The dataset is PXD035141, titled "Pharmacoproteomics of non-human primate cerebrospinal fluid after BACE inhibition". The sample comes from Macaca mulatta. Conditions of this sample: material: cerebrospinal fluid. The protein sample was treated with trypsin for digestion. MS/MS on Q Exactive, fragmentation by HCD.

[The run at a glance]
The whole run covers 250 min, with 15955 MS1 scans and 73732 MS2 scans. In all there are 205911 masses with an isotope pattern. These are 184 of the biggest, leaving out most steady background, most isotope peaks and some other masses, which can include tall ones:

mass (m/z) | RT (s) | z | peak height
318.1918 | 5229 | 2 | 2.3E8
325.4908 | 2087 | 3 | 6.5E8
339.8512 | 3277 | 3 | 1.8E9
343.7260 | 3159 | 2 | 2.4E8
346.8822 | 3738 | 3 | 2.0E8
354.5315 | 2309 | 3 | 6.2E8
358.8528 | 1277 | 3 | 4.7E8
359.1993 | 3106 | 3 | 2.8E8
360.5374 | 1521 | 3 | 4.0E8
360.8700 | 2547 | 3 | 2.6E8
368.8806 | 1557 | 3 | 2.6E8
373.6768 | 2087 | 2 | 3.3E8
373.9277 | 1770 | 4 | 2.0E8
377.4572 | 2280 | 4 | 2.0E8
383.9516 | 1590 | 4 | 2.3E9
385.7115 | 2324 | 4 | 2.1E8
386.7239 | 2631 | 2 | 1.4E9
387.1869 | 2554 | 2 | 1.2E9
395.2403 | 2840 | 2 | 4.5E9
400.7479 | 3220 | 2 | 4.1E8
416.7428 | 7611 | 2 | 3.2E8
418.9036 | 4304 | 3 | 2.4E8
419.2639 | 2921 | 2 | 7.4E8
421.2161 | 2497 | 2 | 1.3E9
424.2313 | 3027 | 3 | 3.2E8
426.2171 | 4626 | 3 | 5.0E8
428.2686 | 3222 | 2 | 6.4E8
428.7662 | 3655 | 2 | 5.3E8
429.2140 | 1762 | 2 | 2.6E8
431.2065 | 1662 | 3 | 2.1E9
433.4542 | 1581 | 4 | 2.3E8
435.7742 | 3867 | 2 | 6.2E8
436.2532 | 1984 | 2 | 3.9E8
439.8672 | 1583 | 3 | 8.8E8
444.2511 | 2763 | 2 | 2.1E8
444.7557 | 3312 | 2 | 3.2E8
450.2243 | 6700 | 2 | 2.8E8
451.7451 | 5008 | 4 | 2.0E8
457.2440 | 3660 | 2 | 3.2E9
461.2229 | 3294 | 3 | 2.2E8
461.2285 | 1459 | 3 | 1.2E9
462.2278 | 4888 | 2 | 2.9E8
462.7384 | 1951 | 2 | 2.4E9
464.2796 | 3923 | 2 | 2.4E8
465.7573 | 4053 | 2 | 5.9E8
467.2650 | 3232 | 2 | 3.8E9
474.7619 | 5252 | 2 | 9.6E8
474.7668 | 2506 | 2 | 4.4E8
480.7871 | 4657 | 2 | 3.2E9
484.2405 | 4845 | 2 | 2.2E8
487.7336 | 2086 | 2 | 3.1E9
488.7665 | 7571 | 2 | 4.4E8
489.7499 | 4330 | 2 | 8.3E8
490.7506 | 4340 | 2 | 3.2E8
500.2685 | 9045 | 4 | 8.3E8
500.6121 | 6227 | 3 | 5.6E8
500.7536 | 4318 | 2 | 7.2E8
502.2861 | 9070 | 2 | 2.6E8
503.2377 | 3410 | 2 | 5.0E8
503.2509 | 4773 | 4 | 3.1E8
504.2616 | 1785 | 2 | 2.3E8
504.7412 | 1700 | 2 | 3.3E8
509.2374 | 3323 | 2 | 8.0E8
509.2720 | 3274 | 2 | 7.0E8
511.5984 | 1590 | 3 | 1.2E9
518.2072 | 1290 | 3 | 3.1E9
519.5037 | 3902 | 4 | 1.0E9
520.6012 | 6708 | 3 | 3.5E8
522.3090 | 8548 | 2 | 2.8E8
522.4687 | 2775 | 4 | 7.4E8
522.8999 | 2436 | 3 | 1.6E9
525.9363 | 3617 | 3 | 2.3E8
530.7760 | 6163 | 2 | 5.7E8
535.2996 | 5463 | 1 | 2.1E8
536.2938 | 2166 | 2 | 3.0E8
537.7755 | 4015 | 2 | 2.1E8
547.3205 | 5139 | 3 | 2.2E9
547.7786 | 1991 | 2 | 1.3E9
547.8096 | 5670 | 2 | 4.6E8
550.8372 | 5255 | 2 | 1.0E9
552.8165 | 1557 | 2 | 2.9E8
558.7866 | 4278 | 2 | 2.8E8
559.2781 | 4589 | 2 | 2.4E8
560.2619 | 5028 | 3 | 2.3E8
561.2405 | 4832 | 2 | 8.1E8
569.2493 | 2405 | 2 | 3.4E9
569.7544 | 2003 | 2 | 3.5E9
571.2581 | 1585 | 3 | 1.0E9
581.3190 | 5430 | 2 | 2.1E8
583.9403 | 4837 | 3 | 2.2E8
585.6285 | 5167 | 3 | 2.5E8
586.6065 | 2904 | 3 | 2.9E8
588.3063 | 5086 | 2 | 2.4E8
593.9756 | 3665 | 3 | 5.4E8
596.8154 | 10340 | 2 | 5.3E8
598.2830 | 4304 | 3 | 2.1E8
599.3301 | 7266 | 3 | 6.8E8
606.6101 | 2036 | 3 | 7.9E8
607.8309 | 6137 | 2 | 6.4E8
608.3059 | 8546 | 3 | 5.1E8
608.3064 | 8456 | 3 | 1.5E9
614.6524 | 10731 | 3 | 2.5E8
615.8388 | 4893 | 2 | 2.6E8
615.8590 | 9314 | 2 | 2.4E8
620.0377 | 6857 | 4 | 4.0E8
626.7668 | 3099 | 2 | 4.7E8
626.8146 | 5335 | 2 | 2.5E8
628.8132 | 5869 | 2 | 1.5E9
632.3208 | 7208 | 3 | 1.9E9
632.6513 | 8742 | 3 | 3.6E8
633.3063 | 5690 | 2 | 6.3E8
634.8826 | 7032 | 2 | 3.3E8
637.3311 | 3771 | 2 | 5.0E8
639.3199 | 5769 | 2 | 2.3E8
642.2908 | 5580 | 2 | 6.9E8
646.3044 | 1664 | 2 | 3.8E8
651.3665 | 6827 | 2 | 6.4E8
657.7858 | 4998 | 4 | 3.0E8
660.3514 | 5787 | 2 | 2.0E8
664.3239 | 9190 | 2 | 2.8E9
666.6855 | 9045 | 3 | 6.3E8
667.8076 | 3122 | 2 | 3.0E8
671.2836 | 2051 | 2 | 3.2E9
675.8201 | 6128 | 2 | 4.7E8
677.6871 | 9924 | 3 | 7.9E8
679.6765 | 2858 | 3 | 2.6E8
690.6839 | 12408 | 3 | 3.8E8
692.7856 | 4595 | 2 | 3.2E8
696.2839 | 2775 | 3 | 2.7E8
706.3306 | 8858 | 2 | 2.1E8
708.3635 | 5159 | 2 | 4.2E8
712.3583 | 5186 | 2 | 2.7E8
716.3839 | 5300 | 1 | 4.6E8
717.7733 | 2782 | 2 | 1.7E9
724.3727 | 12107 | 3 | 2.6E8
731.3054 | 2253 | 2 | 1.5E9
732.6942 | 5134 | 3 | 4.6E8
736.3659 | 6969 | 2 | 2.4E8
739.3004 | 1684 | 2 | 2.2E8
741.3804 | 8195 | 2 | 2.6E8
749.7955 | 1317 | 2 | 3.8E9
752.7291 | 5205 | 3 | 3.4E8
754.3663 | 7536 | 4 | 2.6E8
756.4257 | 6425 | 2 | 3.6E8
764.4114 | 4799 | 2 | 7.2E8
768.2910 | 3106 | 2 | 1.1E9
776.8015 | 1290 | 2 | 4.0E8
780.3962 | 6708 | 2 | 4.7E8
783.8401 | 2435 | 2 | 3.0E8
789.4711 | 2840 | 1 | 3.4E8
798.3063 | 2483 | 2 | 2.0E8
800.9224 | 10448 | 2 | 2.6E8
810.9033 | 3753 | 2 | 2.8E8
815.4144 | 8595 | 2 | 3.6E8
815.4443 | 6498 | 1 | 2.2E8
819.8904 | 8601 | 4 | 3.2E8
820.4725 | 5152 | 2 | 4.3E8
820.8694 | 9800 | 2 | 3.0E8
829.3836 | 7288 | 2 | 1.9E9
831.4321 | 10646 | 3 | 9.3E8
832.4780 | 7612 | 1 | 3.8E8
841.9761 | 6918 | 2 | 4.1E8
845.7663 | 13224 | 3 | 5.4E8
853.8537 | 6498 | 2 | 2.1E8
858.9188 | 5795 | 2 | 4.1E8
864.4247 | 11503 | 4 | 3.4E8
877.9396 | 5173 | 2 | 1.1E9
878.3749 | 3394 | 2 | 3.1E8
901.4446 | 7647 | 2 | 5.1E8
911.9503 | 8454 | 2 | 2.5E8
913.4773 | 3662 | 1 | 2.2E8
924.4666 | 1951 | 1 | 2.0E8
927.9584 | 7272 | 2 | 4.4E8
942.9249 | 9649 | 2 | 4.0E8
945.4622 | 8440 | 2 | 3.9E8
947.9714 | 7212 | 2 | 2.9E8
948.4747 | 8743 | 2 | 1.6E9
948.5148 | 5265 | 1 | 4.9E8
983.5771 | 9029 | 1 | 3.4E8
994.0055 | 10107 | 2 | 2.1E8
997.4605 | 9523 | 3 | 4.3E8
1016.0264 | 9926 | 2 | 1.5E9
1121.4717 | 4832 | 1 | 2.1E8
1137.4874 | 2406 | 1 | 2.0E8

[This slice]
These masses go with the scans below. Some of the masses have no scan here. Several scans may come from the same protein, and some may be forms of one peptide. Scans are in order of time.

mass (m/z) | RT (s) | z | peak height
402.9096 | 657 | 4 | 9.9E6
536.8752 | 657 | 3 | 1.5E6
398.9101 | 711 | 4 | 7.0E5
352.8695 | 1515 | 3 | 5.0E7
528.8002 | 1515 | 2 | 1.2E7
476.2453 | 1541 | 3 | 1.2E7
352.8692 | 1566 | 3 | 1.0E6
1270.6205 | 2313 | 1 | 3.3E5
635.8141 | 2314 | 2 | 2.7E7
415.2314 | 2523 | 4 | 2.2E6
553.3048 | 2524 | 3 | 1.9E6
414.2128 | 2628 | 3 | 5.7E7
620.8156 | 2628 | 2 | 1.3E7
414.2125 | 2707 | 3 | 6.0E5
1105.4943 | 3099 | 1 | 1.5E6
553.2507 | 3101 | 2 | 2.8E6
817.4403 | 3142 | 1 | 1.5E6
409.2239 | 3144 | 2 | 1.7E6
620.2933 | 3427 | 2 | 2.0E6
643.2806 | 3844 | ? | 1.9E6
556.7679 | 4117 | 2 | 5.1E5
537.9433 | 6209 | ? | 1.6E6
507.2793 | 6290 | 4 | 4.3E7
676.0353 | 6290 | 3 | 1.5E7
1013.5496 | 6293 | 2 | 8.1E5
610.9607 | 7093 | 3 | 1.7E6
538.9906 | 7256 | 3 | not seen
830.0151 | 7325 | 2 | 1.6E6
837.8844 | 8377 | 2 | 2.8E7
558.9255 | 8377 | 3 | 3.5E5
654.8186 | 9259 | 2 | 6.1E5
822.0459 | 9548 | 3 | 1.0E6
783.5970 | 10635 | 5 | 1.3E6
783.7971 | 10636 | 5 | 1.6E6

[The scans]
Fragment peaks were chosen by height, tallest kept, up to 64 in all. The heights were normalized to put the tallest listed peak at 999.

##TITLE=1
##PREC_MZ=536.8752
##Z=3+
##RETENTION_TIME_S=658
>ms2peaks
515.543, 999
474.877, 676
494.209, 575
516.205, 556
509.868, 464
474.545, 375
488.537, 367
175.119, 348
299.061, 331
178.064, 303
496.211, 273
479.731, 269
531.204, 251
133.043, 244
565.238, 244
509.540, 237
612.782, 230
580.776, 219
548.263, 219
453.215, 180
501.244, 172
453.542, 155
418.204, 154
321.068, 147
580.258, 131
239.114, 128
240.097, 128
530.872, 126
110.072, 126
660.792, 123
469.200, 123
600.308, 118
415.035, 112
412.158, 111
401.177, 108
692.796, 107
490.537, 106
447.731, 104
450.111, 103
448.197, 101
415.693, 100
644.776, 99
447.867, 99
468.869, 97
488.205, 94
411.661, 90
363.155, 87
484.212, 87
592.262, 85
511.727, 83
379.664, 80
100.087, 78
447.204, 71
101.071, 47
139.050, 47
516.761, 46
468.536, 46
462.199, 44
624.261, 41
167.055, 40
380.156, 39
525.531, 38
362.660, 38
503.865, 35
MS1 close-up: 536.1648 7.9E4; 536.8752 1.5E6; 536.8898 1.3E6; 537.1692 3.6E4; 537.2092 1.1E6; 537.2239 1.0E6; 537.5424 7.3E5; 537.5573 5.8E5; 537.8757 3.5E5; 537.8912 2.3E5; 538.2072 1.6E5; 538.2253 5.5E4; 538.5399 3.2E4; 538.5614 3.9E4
Peptide: C[+57.0215]C[+57.0215]EHGM[+15.9949]RENPM[+15.9949]R
ID confidence: probable, 90%
Protein: Complement C3 (C3, H9EXI6)
Assigned peaks: 110.072 immonium H; 133.043 a1; 175.119 y1; 321.068 b2; 450.111 b3; 479.731 y8-CH4SO^2; 511.727 y8^2; 515.543 precursor-CH4SO^3; 530.872 precursor-H2O^3; 531.204 precursor-NH3^3; 580.258 y9^2; 612.782 y10-CH4SO^2; 644.776 y10^2

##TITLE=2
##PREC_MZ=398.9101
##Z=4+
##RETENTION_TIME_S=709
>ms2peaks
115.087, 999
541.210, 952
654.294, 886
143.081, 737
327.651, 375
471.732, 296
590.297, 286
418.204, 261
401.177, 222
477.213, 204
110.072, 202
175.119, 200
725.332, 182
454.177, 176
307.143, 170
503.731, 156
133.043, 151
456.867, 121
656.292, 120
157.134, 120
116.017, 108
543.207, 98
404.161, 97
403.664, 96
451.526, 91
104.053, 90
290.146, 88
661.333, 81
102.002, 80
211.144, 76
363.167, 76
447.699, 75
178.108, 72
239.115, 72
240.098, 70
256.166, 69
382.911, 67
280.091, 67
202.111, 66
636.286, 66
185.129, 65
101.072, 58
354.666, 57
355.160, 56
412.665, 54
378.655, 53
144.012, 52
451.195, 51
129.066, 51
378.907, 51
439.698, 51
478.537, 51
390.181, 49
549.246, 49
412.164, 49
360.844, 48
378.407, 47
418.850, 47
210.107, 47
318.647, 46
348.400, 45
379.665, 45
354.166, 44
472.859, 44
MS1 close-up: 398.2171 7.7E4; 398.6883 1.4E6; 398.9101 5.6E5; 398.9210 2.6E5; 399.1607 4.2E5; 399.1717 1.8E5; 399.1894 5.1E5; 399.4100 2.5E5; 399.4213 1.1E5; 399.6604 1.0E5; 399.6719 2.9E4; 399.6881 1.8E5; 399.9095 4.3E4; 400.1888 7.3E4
Peptide: C[+57.0215]C[+57.0215]EHGMRENPM[+15.9949]R
ID confidence: uncertain, 60%
Other contenders: C[+57.0215]C[+57.0215]EHGM[+15.9949]RENPMR, outside chance, 30%
The doubt is over which residue is modified.
Protein: Complement C3 (C3, H9EXI6)
Assigned peaks for the first candidate: 104.053 immonium M; 110.072 immonium H; 133.043 a1; 175.119 y1; 178.108 y3-CH4SO^2; 210.107 y3^2; 382.911 precursor-CH4SO^4; 471.732 y8-CH4SO^2; 503.731 y8^2

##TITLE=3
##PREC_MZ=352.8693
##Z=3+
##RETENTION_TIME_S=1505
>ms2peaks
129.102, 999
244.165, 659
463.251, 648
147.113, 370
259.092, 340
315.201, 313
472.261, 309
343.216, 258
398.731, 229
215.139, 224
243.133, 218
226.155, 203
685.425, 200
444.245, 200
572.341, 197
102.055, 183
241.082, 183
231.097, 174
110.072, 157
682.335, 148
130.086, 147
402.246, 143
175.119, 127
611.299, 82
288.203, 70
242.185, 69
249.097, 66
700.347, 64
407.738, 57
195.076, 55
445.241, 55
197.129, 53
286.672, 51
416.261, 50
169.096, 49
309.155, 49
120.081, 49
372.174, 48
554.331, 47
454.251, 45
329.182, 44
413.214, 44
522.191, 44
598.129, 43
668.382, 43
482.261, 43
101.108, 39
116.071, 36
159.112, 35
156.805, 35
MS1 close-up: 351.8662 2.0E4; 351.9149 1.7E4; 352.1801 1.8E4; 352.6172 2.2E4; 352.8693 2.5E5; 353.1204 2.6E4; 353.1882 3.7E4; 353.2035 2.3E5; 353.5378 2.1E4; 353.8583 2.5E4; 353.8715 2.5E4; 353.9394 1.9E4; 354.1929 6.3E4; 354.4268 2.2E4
Peptide: IEELKEAPK
ID confidence: secure, 99%
Protein: Complement C3 (C3, H9EXI6)
Assigned peaks: 101.108 immonium K; 102.055 immonium E; 129.102 y1-H2O; 130.086 y1-NH3; 147.113 y1; 169.096 internal AP; 215.139 a2; 226.155 y2-H2O; 231.097 internal EE-CO; 241.082 internal EE-H2O; 242.185 internal LK; 243.133 b2; 244.165 y2; 259.092 internal EE; 286.672 y5^2; 315.201 y3; 329.182 internal KEA; 343.216 y6^2; 372.174 b3; 398.731 y7-H2O^2; 407.738 y7^2; 444.245 y4; 463.251 y8-H2O^2; 472.261 y8^2; 554.331 y5-H2O; 572.341 y5; 685.425 y6

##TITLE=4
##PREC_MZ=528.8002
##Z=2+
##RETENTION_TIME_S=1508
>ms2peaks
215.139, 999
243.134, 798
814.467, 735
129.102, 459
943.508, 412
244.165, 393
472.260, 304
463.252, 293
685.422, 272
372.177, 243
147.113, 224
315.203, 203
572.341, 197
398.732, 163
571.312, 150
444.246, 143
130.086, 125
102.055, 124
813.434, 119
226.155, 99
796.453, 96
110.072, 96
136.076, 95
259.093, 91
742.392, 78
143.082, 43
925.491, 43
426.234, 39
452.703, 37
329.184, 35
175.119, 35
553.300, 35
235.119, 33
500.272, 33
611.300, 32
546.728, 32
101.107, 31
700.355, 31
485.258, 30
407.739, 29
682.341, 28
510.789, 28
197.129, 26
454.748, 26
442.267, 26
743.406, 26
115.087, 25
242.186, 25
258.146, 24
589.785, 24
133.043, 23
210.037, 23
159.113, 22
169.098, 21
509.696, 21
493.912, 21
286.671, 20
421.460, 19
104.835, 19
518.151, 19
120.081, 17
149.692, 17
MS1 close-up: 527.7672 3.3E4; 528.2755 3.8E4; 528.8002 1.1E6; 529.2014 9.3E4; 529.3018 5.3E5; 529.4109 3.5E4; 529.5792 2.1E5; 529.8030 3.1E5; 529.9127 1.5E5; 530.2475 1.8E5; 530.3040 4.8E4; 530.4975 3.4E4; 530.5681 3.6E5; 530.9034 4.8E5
The same neutral mass as scan 3, at another charge and at about the same time. Shared peaks include scan 3's y2, y3, y4, y5, y5^2, y6, y7^2 and y8^2.
Peptide: IEELKEAPK
ID confidence: secure, 99%
Protein: Complement C3 (C3, H9EXI6)
Assigned peaks: 101.107 immonium K; 102.055 immonium E; 129.102 y1-H2O; 130.086 y1-NH3; 147.113 y1; 169.098 internal AP; 215.139 a2; 226.155 y2-H2O; 242.186 internal LK; 243.134 b2; 244.165 y2; 258.146 internal KE; 259.093 internal EE; 286.671 y5^2; 315.203 y3; 329.184 internal KEA; 372.177 b3; 398.732 y7-H2O^2; 407.739 y7^2; 426.234 y4-H2O; 442.267 internal LKEA; 444.246 y4; 463.252 y8-H2O^2; 472.260 y8^2; 485.258 b4; 500.272 internal EELK; 572.341 y5; 685.422 y6; 742.392 b6; 796.453 y7-H2O; 813.434 b7; 814.467 y7; 925.491 y8-H2O; 943.508 y8

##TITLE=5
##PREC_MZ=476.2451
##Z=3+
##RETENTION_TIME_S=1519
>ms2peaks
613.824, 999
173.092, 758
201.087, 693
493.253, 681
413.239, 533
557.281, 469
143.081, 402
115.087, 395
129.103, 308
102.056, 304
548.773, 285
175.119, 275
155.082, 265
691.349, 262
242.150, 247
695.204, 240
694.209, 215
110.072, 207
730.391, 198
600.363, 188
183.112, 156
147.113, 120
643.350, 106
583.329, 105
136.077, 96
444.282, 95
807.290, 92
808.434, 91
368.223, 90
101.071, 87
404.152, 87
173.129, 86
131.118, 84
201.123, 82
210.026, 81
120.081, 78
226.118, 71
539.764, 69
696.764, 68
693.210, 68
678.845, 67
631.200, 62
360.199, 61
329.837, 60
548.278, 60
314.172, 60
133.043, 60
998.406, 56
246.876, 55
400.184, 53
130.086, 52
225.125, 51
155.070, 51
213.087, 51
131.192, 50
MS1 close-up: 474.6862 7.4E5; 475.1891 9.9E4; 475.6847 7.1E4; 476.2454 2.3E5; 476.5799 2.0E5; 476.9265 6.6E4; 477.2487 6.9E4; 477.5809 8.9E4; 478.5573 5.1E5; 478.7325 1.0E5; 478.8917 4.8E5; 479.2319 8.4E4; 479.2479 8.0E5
Peptide: AELQC[+57.0215]PQPATRR
ID confidence: secure, 99%
Protein: Complement C3 (C3, H9EXI6)
Assigned peaks: 101.071 immonium Q; 102.056 immonium E; 133.043 immonium C(cam); 173.092 a2; 175.119 y1; 201.087 b2; 226.118 internal PQ; 242.150 internal LQ; 314.172 b3; 413.239 y7^2; 493.253 y8^2; 548.278 y9-H2O^2; 548.773 y9-NH3^2; 557.281 y9^2; 583.329 y5-NH3; 600.363 y5; 613.824 y10^2; 808.434 y7-NH3

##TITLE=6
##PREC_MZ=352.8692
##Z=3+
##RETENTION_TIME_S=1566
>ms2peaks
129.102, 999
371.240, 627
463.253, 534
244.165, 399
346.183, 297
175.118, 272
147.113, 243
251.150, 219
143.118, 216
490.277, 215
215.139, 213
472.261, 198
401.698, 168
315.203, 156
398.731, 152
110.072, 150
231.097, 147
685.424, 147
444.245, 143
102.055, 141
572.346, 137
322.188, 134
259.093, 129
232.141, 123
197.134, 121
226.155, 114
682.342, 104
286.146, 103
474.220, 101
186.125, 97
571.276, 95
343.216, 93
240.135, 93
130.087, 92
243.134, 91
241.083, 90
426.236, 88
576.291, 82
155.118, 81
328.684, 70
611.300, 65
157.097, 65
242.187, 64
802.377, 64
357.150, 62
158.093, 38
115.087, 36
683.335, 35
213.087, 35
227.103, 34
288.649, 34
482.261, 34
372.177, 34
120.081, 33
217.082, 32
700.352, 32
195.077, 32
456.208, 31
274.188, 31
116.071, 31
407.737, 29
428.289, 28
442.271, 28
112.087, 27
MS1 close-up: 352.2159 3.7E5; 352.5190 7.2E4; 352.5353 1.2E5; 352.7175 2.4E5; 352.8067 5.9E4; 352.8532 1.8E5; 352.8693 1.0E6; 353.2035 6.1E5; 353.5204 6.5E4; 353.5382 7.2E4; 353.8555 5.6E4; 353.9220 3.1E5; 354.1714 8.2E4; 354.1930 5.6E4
The same neutral mass as scan 4, in a different charge state. Recurring here: that scan's y1, y2, y3, y4, y5, y6, y7^2 and y8^2.
Peptide: IEELKEAPK
ID confidence: secure, 99%
Protein: Complement C3 (C3, H9EXI6)
Assigned peaks: 102.055 immonium E; 129.102 y1-H2O; 130.087 y1-NH3; 147.113 y1; 215.139 a2; 226.155 y2-H2O; 243.134 b2; 244.165 y2; 315.203 y3; 343.216 y6^2; 372.177 b3; 398.731 y7-H2O^2; 407.737 y7^2; 426.236 y4-H2O; 444.245 y4; 463.253 y8-H2O^2; 472.261 y8^2; 572.346 y5; 685.424 y6

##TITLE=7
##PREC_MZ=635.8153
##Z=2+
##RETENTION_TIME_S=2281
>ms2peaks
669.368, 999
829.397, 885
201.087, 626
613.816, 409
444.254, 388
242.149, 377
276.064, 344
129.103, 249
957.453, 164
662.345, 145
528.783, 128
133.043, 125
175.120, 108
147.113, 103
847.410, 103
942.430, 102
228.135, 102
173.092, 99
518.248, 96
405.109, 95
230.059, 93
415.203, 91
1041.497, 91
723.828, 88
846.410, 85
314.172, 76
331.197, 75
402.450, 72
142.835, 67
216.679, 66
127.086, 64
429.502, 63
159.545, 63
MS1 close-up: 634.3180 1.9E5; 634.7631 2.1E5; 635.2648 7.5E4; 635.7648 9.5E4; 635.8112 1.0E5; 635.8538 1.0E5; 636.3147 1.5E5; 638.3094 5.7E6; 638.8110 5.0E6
Against scan 5, the neutral mass is about 156.10 Da lighter. The peaks in common include scan 5's b2, b3 and y1. Shifted by that mass, divided by the ion's charge: that scan's y5 to 444.254 (y4 here), y8^2 to 415.203 (y7^2 here).
Peptide: AELQC[+57.0215]PQPATR
ID confidence: secure, 99%
Protein: Complement C3 (C3, H9EXI6)
Assigned peaks: 133.043 immonium C(cam); 173.092 a2; 175.120 y1; 201.087 b2; 242.149 internal LQ; 314.172 b3; 415.203 y7^2; 444.254 y4; 669.368 y6; 829.397 y7; 957.453 y8

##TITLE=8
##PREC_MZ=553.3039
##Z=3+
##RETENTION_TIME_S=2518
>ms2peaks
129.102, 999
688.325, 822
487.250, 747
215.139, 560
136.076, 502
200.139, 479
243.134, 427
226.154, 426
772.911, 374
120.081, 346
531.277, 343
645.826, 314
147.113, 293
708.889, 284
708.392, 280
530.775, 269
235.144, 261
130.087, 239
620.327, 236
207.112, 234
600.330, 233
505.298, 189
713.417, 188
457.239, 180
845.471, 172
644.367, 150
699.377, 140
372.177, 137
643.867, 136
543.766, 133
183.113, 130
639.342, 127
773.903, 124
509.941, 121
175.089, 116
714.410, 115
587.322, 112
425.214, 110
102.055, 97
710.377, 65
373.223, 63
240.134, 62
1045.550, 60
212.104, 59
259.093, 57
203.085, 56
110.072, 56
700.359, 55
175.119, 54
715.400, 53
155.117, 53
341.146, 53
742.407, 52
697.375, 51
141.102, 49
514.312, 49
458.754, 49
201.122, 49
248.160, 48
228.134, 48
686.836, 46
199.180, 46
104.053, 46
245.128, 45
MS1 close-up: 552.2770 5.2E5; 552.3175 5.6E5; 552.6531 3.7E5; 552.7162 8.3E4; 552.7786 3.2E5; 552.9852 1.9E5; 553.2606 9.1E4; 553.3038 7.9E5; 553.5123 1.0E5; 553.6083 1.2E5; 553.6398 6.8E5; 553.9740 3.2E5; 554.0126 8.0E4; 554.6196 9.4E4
Relative to scan 3, the neutral mass is about 601.30 Da heavier. The peaks in common include that scan's b2, b3 and y1. Shifted by that mass, divided by the ion's charge: scan 3's y2 to 845.471 (y8 here), y4 to 1045.550 (y10 here), y5^2 to 587.322 (y11^2 here), y6^2 to 643.867 (y12^2 here), y7^2 to 708.392 (y13^2 here).
Peptide: IEELKEAPKN[+0.9840]GISTK
ID confidence: secure, 99%
Protein: Complement C3 (C3, H9EXI6)
Assigned peaks: 102.055 immonium E; 129.102 y1-H2O; 130.087 y1-NH3; 147.113 y1; 215.139 a2; 243.134 b2; 248.160 y2; 372.177 b3; 458.754 y9^2; 505.298 y5; 587.322 y11^2; 620.327 y6; 643.867 y12^2; 644.367 y12^2 M+1; 699.377 y13-H2O^2; 708.392 y13^2; 708.889 y13^2 M+1; 772.911 y14^2; 845.471 y8; 1045.550 y10

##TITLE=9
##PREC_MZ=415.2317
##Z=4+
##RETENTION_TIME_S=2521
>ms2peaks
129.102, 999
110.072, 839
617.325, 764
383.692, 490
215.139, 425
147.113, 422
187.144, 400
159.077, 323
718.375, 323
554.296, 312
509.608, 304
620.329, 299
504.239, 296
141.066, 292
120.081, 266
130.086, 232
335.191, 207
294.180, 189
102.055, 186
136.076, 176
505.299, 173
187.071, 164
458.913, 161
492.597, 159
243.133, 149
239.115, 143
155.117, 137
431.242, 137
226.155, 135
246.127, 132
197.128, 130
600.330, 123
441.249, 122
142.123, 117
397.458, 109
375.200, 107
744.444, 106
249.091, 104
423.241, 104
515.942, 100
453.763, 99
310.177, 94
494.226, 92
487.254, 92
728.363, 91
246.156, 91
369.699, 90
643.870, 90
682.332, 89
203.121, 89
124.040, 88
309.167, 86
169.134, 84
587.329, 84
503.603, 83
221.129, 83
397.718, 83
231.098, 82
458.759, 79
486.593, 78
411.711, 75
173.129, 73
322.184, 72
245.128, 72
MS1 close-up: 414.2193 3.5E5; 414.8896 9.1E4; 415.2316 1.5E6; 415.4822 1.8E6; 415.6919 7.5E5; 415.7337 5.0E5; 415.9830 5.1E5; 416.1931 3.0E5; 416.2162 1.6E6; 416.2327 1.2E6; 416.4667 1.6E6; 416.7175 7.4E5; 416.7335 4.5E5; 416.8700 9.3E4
Same neutral mass as scan 8, at another charge and at about the same time. Shared peaks include scan 8's b2, y1, y5, y6, y9^2, y11^2 and y12^2.
Peptide: IEELKEAPKN[+0.9840]GISTK
ID confidence: secure, 99%
Protein: Complement C3 (C3, H9EXI6)
Assigned peaks: 102.055 immonium E; 129.102 y1-H2O; 130.086 y1-NH3; 147.113 y1; 215.139 a2; 243.133 b2; 335.191 y3; 423.241 y8^2; 458.759 y9^2; 505.299 y5; 587.329 y11^2; 620.329 y6; 643.870 y12^2

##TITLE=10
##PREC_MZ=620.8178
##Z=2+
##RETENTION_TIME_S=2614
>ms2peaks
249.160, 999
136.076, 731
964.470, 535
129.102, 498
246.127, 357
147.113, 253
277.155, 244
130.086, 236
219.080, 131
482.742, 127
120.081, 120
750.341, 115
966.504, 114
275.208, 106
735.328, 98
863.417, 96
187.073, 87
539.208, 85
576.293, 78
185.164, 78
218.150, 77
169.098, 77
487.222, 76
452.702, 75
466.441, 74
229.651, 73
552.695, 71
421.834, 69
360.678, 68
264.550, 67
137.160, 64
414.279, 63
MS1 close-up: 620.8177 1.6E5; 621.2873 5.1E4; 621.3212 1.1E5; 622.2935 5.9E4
Peptide: YITLDEAC[+57.0215]KK
ID confidence: secure, 98%
Protein: Complement C3 (C3, H9EXI6)
Assigned peaks: 129.102 y1-H2O; 130.086 y1-NH3; 136.076 immonium Y; 147.113 y1; 249.160 a2; 275.208 y2; 277.155 b2; 482.742 y8^2; 750.341 y6; 863.417 y7; 964.470 y8

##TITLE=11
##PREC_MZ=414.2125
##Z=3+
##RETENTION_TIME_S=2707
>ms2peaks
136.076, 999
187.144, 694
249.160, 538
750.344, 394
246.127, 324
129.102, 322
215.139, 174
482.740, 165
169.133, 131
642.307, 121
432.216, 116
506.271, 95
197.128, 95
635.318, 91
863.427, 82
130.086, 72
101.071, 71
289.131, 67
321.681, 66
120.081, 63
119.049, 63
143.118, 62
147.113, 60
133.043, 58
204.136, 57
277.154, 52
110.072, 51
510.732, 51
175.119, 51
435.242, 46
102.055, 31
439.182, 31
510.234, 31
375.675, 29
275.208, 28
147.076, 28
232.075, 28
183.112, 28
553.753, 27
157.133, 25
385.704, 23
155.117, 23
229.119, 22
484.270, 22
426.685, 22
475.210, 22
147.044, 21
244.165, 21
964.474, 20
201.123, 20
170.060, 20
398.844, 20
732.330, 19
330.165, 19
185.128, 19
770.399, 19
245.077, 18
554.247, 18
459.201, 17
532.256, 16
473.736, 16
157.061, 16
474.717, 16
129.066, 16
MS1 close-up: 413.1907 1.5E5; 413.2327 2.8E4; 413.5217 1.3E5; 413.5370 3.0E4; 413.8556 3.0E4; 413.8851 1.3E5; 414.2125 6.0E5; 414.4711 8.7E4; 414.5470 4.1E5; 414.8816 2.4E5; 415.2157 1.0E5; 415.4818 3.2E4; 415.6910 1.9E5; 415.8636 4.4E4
Same neutral mass as scan 10, at another charge, but 2 min later. Shared peaks include that scan's b2, y1, y2, y6, y7, y8 and y8^2.
Peptide: YITLDEAC[+57.0215]KK
ID confidence: secure, 99%
Protein: Complement C3 (C3, H9EXI6)
Assigned peaks: 102.055 immonium E; 129.102 y1-H2O; 130.086 y1-NH3; 133.043 immonium C(cam); 136.076 immonium Y; 147.113 y1; 187.144 internal IT-CO; 197.128 internal IT-H2O; 201.123 internal LD-CO; 215.139 internal IT; 229.119 internal LD; 232.075 internal AC[+57.0215]; 245.077 internal DE; 249.160 a2; 275.208 y2; 277.154 b2; 289.131 internal C[+57.0215]K; 330.165 internal TLD; 375.675 y6^2; 432.216 y7^2; 435.242 y3; 473.736 y8-H2O^2; 482.740 y8^2; 506.271 y4; 635.318 y5; 732.330 y6-H2O; 750.344 y6; 863.427 y7; 964.474 y8

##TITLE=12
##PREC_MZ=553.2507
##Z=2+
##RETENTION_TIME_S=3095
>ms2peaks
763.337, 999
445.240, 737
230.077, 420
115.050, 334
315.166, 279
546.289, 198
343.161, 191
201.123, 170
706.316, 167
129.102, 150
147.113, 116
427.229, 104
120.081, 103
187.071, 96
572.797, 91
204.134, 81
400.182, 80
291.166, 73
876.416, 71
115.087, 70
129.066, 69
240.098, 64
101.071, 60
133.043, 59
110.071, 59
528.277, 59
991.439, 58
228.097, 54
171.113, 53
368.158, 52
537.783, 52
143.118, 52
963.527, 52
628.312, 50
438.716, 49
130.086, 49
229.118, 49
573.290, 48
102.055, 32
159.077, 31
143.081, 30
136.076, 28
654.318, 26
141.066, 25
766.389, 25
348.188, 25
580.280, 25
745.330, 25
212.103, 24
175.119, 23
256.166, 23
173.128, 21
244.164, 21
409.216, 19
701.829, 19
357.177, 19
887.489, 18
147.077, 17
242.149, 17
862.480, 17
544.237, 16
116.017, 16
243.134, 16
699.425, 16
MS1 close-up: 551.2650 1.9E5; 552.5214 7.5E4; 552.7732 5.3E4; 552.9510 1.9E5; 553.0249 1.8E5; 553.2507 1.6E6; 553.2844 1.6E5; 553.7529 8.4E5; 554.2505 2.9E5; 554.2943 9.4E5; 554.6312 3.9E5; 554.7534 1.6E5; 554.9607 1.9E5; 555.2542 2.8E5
Peptide: [+43.0058]-ADIGC[+57.0215]TPGSGK
ID confidence: probable, 90%
Protein: Complement C3 (C3, H9EXI6)
Assigned peaks: 115.050 b1; 129.102 y1-H2O; 130.086 y1-NH3; 133.043 immonium C(cam); 143.118 internal IG-CO; 147.113 y1; 171.113 internal IG; 201.123 internal DI-CO; 204.134 y2; 229.118 internal DI; 230.077 b2; 291.166 y3; 315.166 a3; 343.161 b3; 348.188 y4; 400.182 b4; 427.229 y5-H2O; 438.716 y9^2; 445.240 y5; 528.277 y6-H2O; 546.289 y6; 706.316 y7; 745.330 y8-H2O; 763.337 y8; 876.416 y9

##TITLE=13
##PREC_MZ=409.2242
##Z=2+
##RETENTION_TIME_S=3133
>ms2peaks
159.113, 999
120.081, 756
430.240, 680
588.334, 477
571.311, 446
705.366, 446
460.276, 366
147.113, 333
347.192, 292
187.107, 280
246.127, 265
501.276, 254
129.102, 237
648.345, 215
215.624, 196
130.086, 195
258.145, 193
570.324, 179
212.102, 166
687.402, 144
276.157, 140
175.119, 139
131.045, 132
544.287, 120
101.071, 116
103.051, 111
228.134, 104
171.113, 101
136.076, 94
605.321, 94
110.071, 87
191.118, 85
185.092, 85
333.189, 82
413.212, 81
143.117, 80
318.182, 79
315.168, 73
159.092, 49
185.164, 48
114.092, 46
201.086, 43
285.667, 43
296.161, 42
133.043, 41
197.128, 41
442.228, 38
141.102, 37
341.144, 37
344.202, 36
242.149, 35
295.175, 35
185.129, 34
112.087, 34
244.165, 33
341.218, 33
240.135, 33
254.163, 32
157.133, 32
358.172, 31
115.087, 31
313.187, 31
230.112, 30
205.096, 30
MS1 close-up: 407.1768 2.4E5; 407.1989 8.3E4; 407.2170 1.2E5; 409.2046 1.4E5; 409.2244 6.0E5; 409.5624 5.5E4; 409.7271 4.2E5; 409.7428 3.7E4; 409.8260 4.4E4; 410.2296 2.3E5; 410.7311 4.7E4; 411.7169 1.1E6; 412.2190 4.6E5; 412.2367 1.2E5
Peptide: [+43.0058]-SVQLAEK
ID confidence: probable, 90%
Protein: Complement C3 (C3, H9EXI6)
Assigned peaks: 101.071 immonium Q; 103.051 a1; 129.102 y1-H2O; 130.086 y1-NH3; 131.045 b1; 147.113 y1; 212.102 b2-H2O; 230.112 b2; 258.145 y2-H2O; 276.157 y2; 285.667 y5-H2O^2; 313.187 internal QLA; 341.144 b3-NH3; 341.218 internal VQL; 344.202 y6^2; 347.192 y3; 358.172 b3; 442.228 internal QLAE; 460.276 y4; 570.324 y5-H2O; 571.311 y5-NH3; 588.334 y5; 687.402 y6

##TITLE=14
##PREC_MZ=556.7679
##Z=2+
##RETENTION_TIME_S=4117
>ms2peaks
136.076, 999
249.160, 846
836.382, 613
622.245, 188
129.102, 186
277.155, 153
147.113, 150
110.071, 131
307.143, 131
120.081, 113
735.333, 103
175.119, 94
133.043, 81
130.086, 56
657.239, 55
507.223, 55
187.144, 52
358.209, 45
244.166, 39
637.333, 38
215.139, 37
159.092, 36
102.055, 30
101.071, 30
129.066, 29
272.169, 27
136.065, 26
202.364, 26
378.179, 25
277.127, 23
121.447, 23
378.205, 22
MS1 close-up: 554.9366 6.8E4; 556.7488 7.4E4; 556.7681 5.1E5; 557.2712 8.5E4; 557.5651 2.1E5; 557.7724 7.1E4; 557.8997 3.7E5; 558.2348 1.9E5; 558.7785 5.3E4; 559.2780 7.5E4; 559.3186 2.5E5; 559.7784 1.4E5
Relative to scan 11, this peptide measures about 128.09 Da lighter. The peaks in common include scan 11's b2 and y1. Moved by the same mass: that scan's y3 to 307.143 (y2 here), y4 to 378.179 (y3 here), y5 to 507.223 (y4 here), y6 to 622.245 (y5 here), y7 to 735.333 (y6 here).
Peptide: YITLDEAC[+57.0215]K
ID confidence: secure, 99%
Protein: Complement C3 (C3, H9EXI6)
Assigned peaks: 102.055 immonium E; 129.102 y1-H2O; 130.086 y1-NH3; 133.043 immonium C(cam); 136.076 immonium Y; 147.113 y1; 187.144 internal IT-CO; 215.139 internal IT; 249.160 a2; 277.155 b2; 307.143 y2; 378.179 y3; 378.205 b3; 507.223 y4; 622.245 y5; 735.333 y6; 836.382 y7

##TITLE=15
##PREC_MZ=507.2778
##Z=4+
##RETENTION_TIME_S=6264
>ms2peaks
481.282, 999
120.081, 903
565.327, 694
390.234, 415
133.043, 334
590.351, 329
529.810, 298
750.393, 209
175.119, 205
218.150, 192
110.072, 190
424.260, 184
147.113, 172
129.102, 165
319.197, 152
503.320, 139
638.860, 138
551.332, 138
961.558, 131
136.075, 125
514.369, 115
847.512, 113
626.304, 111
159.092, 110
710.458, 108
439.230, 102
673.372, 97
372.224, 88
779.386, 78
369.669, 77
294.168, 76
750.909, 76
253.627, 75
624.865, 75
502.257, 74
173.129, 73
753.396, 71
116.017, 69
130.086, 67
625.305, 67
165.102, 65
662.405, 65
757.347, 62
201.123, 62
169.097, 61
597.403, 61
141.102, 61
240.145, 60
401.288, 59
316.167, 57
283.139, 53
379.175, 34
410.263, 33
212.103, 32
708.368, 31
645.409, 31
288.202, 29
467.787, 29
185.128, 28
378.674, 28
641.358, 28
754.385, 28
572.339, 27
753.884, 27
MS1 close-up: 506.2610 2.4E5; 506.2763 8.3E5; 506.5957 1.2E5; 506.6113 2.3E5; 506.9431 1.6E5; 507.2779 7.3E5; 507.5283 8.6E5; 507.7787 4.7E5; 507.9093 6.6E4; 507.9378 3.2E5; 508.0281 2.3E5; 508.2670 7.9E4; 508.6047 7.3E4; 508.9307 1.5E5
Peptide: VRVELLHNPAFC[+57.0215]SLATAK
ID confidence: secure, 99%
Protein: Complement C3 (C3, H9EXI6)
Assigned peaks: 110.072 immonium H; 120.081 b2-NH3^2; 129.102 y1-H2O; 130.086 y1-NH3; 133.043 immonium C(cam); 141.102 internal PA-CO; 147.113 y1; 169.097 internal PA; 185.128 internal LA; 201.123 y2-NH3; 212.103 internal NP; 218.150 y2; 283.139 internal NPA; 316.167 internal PAF; 319.197 y3; 372.224 y4-H2O; 390.234 y4; 424.260 b7^2; 481.282 b8^2; 503.320 y5; 529.810 b9^2; 565.327 b10^2; 572.339 y6-H2O; 590.351 y6; 638.860 b11^2; 710.458 b6; 753.396 b13-H2O^2; 753.884 b13-NH3^2; 754.385 b13-NH3^2 M+1; 847.512 b7; 961.558 b8

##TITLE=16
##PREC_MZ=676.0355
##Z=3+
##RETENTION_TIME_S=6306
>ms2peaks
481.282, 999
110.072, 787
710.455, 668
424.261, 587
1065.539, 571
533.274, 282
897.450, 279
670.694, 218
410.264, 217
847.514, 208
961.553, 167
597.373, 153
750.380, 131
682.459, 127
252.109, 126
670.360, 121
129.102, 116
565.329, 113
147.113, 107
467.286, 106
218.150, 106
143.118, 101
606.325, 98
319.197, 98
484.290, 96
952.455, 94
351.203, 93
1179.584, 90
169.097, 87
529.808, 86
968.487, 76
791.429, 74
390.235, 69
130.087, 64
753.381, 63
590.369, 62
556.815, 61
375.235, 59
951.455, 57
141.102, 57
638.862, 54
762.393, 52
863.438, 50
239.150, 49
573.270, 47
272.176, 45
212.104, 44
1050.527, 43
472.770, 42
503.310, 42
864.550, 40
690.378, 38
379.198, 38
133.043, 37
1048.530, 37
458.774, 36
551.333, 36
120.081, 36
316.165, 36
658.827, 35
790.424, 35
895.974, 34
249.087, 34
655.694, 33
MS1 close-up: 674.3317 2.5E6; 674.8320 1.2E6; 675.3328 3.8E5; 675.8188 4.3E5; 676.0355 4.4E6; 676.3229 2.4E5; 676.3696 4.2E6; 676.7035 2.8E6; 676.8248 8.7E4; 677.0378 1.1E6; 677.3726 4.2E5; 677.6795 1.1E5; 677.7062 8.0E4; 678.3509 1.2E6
The same neutral mass as scan 15, in a different charge state. Recurring here: scan 15's b8^2, b9^2, b10^2, b11^2, y1, y2, y3 and y4.
Peptide: VRVELLHNPAFC[+57.0215]SLATAK
ID confidence: secure, 99%
Protein: Complement C3 (C3, H9EXI6)
Assigned peaks: 110.072 immonium H; 120.081 immonium F; 129.102 y1-H2O; 130.087 y1-NH3; 133.043 immonium C(cam); 141.102 internal PA-CO; 147.113 y1; 169.097 internal PA; 212.104 internal NP; 218.150 y2; 239.150 b2-NH3; 252.109 internal HN; 316.165 internal PAF; 319.197 y3; 390.235 y4; 424.261 b7^2; 472.770 b8-NH3^2; 481.282 b8^2; 484.290 b4; 529.808 b9^2; 533.274 y10^2; 556.815 b10-NH3^2; 565.329 b10^2; 597.373 b5; 638.862 b11^2; 658.827 y12^2; 670.360 precursor-NH3^3; 670.694 precursor-NH3^3 M+1; 682.459 a6; 710.455 b6; 750.380 y7; 753.381 b13-H2O^2; 762.393 b13^2; 847.514 b7; 895.974 b16-H2O^2; 897.450 y8; 951.455 y9-NH3; 961.553 b8; 968.487 y9; 1065.539 y10; 1179.584 y11

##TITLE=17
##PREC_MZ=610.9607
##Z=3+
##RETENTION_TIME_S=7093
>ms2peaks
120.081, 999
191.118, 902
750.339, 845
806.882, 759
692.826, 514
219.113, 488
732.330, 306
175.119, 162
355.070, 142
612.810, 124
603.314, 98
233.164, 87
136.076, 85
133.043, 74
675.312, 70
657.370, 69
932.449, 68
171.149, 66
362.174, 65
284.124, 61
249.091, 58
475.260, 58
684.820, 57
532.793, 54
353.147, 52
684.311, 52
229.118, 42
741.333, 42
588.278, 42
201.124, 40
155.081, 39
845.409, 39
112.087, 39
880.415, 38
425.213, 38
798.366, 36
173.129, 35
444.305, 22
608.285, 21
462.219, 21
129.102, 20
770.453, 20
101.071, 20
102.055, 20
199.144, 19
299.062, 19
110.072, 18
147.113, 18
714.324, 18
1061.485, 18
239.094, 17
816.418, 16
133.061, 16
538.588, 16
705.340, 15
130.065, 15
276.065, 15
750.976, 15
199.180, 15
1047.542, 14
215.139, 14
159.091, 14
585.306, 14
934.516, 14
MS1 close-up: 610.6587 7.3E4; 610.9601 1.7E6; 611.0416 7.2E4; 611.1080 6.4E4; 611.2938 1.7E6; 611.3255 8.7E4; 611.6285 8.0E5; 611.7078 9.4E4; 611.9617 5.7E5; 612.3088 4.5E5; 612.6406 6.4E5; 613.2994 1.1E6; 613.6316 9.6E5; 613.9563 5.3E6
Peptide: AFLDC[+57.0215]C[+57.0215]NYITELRR
ID confidence: secure, 99%
Protein: Complement C3 (C3, H9EXI6)
Assigned peaks: 102.055 immonium E; 112.087 immonium R-NH3; 120.081 immonium F; 133.043 immonium C(cam); 136.076 immonium Y; 175.119 y1; 191.118 a2; 201.124 internal LD-CO; 215.139 internal IT; 219.113 b2; 229.118 internal LD; 276.065 internal DC[+57.0215]; 444.305 y3; 532.793 y8^2; 612.810 y9^2; 657.370 y5-NH3; 684.311 y10-NH3^2; 692.826 y10^2; 741.333 y11-H2O^2; 750.339 y11^2; 770.453 y6-NH3; 798.366 y12-NH3^2; 806.882 y12^2; 880.415 y13^2

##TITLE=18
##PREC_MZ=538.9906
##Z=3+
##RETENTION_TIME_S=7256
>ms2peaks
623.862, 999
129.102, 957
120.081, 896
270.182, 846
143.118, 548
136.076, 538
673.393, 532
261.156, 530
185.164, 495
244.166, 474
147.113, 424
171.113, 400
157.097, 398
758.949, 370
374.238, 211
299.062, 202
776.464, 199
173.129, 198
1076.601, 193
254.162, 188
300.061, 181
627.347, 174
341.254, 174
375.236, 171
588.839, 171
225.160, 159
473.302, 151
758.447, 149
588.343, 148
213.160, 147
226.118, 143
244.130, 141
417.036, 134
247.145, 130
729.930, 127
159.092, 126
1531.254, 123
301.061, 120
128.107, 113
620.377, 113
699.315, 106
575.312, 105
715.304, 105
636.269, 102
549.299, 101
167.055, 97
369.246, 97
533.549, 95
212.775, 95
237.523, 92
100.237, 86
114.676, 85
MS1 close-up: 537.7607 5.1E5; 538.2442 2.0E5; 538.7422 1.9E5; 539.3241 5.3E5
Peptide: VGLVAVDK[+57.0215]GVFVLNK
ID confidence: favoured, 70%
Protein: Complement C3 (C3, H9EXI6), if the peptide is right
Assigned peaks: 120.081 immonium F; 129.102 a2; 143.118 internal GL-CO; 147.113 y1; 157.097 b2; 171.113 internal GL; 185.164 internal LV-CO; 213.160 internal LV; 244.130 y2-NH3; 247.145 internal VF; 261.156 y2; 270.182 b3; 341.254 a4; 369.246 b4; 374.238 y3; 473.302 y4; 588.343 y10^2; 588.839 y10^2 M+1; 620.377 y5; 623.862 y11^2; 673.393 y12^2; 729.930 y13^2; 758.447 y14^2; 776.464 y7; 1076.601 y9

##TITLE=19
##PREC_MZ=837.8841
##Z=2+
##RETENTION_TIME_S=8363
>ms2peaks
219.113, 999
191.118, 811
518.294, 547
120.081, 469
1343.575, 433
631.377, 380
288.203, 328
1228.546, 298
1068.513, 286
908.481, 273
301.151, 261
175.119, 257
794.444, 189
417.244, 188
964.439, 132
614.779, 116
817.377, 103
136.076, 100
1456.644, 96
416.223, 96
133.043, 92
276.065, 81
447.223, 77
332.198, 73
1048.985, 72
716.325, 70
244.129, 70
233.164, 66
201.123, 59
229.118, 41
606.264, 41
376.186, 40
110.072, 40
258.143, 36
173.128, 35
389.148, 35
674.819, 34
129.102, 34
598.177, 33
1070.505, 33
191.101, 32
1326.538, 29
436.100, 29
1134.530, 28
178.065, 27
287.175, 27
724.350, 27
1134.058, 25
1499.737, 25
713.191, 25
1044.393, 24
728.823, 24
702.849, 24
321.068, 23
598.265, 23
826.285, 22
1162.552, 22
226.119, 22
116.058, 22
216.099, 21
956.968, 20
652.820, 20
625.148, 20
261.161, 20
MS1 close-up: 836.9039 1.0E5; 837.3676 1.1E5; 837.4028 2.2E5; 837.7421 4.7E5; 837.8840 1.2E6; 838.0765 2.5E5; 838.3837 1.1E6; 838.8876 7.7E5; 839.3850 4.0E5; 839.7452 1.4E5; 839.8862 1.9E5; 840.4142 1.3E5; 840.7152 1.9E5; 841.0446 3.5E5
Against scan 17, this peptide measures about 156.11 Da lighter. The peaks in common include that scan's b2 and y1. Shifted by that mass, divided by the ion's charge: that scan's y3 to 288.203 (y2 here), y10^2 to 614.779 (y9^2 here), y12^2 to 728.823 (y11^2 here).
Peptide: AFLDC[+57.0215]C[+57.0215]NYITELR
ID confidence: secure, 99%
Protein: Complement C3 (C3, H9EXI6)
Assigned peaks: 120.081 immonium F; 133.043 immonium C(cam); 136.076 immonium Y; 175.119 y1; 191.118 a2; 201.123 internal LD-CO; 219.113 b2; 229.118 internal LD; 233.164 internal FL-CO; 261.161 internal FL; 276.065 internal DC[+57.0215]; 288.203 y2; 321.068 internal C[+57.0215]C[+57.0215]; 332.198 b3; 376.186 internal FLD; 389.148 internal LDC[+57.0215]; 417.244 y3; 447.223 b4; 518.294 y4; 598.177 internal C[+57.0215]C[+57.0215]NY; 606.264 y9-NH3^2; 614.779 y9^2; 631.377 y5; 728.823 y11^2; 794.444 y6; 908.481 y7; 1044.393 b8; 1068.513 y8; 1228.546 y9; 1326.538 y10-NH3; 1343.575 y10; 1456.644 y11

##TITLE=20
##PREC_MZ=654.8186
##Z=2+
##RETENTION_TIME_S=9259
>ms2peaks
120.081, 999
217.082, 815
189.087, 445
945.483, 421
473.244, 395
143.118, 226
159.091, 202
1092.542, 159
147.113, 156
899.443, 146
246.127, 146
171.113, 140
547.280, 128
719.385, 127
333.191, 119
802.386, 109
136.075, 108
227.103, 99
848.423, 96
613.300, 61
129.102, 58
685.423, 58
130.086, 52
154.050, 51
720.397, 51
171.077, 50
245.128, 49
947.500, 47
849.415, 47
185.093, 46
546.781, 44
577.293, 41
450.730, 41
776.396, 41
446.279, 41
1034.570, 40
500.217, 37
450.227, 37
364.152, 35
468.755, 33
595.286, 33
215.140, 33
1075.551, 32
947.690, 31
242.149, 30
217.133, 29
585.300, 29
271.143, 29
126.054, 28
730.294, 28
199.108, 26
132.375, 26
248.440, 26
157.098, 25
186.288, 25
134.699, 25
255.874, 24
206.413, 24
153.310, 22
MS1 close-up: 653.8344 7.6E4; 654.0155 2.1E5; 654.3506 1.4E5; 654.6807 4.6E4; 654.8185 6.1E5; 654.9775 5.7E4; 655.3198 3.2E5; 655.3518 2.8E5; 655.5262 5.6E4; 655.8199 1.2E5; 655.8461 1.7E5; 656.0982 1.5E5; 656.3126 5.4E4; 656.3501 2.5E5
Peptide: SEFPESWLWK
ID confidence: secure, 99%
Protein: Complement C3 (C3, H9EXI6)
Assigned peaks: 120.081 immonium F; 129.102 y1-H2O; 130.086 y1-NH3; 147.113 y1; 159.091 immonium W; 189.087 a2; 199.108 internal PE-CO; 217.082 b2; 217.133 internal FP-CO; 227.103 internal PE; 245.128 internal FP; 333.191 y2; 364.152 b3; 446.279 y3; 473.244 y7^2; 500.217 internal PESW; 546.781 y8^2; 613.300 internal PESWL; 719.385 y5; 848.423 y6; 945.483 y7; 1092.542 y8

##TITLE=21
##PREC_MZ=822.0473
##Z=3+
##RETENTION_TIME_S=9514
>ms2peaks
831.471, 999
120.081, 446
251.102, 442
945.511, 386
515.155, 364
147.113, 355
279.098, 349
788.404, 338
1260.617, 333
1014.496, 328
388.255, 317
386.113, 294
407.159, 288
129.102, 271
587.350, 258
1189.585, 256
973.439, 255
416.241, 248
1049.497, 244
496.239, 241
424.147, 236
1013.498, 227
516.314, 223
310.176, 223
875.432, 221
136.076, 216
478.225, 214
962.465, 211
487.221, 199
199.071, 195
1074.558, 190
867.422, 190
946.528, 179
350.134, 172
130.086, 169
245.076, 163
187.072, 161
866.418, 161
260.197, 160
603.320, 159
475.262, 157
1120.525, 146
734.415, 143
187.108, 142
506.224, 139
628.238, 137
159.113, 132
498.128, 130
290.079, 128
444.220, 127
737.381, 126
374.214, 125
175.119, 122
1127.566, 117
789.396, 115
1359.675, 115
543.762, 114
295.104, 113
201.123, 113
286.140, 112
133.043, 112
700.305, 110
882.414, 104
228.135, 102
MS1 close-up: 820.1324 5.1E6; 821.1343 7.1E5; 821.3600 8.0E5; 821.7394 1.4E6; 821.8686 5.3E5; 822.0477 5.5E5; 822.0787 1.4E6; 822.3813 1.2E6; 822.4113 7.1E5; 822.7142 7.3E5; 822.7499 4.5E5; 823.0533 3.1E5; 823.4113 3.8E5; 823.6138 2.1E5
Peptide: DYAGVFSDAGLTFASSSGQQTAQR
ID confidence: secure, 99%
Protein: Complement C3 (C3, H9EXI6)
Assigned peaks: 120.081 immonium F; 136.076 immonium Y; 175.119 y1; 228.135 internal AGV; 251.102 a2; 279.098 b2; 350.134 b3; 374.214 y3; 407.159 b4; 475.262 y4; 506.224 b5; 603.320 y5; 788.404 y7; 875.432 y8; 962.465 y9; 1049.497 y10; 1120.525 y11

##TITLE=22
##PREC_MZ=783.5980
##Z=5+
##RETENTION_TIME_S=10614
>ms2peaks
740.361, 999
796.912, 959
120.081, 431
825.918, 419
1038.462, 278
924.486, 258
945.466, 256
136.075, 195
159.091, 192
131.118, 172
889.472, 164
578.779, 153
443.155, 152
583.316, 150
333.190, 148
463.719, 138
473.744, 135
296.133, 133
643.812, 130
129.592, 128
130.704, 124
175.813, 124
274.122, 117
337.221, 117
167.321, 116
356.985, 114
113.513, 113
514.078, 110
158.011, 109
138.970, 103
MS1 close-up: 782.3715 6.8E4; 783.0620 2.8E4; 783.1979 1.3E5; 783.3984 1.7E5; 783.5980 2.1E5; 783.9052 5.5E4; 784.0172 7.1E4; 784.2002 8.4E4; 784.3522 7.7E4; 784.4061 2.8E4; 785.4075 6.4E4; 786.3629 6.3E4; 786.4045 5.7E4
Peptide: ASHLGLARSNLDEDIIAEENIVSRSEFPESWLWK as its M+2 isotope
ID confidence: uncertain, 55%
Protein: Complement C3 (C3, H9EXI6), if the peptide is right
Assigned peaks: 120.081 immonium F; 159.091 immonium W; 296.133 b3; 333.190 y2; 740.361 b14^2; 796.912 b15^2; 825.918 y13^2; 945.466 y7

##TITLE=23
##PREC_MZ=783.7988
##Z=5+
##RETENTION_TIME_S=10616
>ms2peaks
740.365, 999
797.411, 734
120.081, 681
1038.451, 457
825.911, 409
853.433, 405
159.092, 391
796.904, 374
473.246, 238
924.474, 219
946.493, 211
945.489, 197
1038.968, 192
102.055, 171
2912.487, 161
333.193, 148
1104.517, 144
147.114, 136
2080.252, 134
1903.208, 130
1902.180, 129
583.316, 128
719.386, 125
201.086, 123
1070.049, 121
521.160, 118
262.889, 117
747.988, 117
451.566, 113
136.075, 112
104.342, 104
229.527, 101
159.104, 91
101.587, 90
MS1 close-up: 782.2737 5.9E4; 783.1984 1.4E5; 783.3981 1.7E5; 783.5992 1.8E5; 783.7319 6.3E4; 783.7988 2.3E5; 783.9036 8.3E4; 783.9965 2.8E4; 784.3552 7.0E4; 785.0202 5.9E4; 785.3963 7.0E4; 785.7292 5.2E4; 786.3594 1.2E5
Peptide: ASHLGLARSNLDEDIIAEENIVSRSEFPESWLWK as its M+3 isotope
ID confidence: uncertain, 50%
Other contenders: ASHLGLARSNLDEDIIAEEN[+0.9840]IVSRSEFPESWLWK as its M+2 isotope, outside chance, 5%
The extra dalton could be deamidation or an isotope peak.
Protein: Complement C3 (C3, H9EXI6), if the peptide is right
Assigned peaks for the first candidate: 102.055 immonium E; 120.081 immonium F; 147.114 y1; 159.092 immonium W; 201.086 internal AE; 333.193 y2; 473.246 y7^2; 719.386 y5; 740.365 b14^2; 796.904 b15^2; 797.411 b15^2 M+1; 825.911 y13^2; 853.433 b16^2; 945.489 y7; 946.493 y7 M+1

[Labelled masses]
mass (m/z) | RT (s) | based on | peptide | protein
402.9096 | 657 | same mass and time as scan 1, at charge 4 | C[+57.0215]C[+57.0215]EHGM[+15.9949]RENPM[+15.9949]R | Complement C3 (H9EXI6)
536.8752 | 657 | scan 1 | C[+57.0215]C[+57.0215]EHGM[+15.9949]RENPM[+15.9949]R | Complement C3 (H9EXI6)
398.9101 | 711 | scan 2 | C[+57.0215]C[+57.0215]EHGMRENPM[+15.9949]R (site uncertain) | Complement C3 (H9EXI6)
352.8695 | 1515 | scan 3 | IEELKEAPK | Complement C3 (H9EXI6)
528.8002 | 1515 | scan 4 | IEELKEAPK | Complement C3 (H9EXI6)
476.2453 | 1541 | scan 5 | AELQC[+57.0215]PQPATRR | Complement C3 (H9EXI6)
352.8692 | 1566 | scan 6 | IEELKEAPK | Complement C3 (H9EXI6)
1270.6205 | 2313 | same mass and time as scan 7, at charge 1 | AELQC[+57.0215]PQPATR | Complement C3 (H9EXI6)
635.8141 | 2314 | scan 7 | AELQC[+57.0215]PQPATR | Complement C3 (H9EXI6)
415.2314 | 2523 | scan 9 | IEELKEAPKN[+0.9840]GISTK | Complement C3 (H9EXI6)
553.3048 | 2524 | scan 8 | IEELKEAPKN[+0.9840]GISTK | Complement C3 (H9EXI6)
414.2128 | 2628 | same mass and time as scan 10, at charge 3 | YITLDEAC[+57.0215]KK | Complement C3 (H9EXI6)
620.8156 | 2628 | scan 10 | YITLDEAC[+57.0215]KK | Complement C3 (H9EXI6)
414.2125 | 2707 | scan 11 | YITLDEAC[+57.0215]KK | Complement C3 (H9EXI6)
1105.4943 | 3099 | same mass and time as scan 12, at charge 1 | [+43.0058]-ADIGC[+57.0215]TPGSGK | Complement C3 (H9EXI6)
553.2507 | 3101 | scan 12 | [+43.0058]-ADIGC[+57.0215]TPGSGK | Complement C3 (H9EXI6)
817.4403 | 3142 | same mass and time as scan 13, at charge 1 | [+43.0058]-SVQLAEK | Complement C3 (H9EXI6)
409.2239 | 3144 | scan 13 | [+43.0058]-SVQLAEK | Complement C3 (H9EXI6)
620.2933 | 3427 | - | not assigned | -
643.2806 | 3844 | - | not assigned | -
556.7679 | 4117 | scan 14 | YITLDEAC[+57.0215]K | Complement C3 (H9EXI6)
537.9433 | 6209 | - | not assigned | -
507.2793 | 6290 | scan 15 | VRVELLHNPAFC[+57.0215]SLATAK | Complement C3 (H9EXI6)
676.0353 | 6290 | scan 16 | VRVELLHNPAFC[+57.0215]SLATAK | Complement C3 (H9EXI6)
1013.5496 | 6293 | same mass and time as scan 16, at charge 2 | VRVELLHNPAFC[+57.0215]SLATAK | Complement C3 (H9EXI6)
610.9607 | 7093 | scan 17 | AFLDC[+57.0215]C[+57.0215]NYITELRR | Complement C3 (H9EXI6)
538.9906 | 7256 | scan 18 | VGLVAVDK[+57.0215]GVFVLNK (uncertain) | Complement C3 (H9EXI6), if the peptide is right
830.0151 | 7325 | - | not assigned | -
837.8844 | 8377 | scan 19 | AFLDC[+57.0215]C[+57.0215]NYITELR | Complement C3 (H9EXI6)
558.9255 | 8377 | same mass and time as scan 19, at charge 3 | AFLDC[+57.0215]C[+57.0215]NYITELR | Complement C3 (H9EXI6)
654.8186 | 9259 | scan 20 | SEFPESWLWK | Complement C3 (H9EXI6)
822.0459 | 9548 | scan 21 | DYAGVFSDAGLTFASSSGQQTAQR | Complement C3 (H9EXI6)
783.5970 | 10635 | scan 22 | ASHLGLARSNLDEDIIAEENIVSRSEFPESWLWK as its M+2 isotope (uncertain) | Complement C3 (H9EXI6), if the peptide is right
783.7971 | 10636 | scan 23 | ASHLGLARSNLDEDIIAEENIVSRSEFPESWLWK as its M+3 isotope (uncertain) | Complement C3 (H9EXI6), if the peptide is right

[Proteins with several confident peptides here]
- Scans 1, 2, 3, 4, 5, 6, 7, 8, 9, 10, 11, 12, 13, 14, 15, 16, 17, 19, 20 and 21: 14 peptides of Complement C3 (C3, H9EXI6). These scans cover residues 623-669, 672-678, 693-704, 713-736, 765-789 and 862-879 of its 1663 residues. Scans 18, 22 and 23 may belong here too.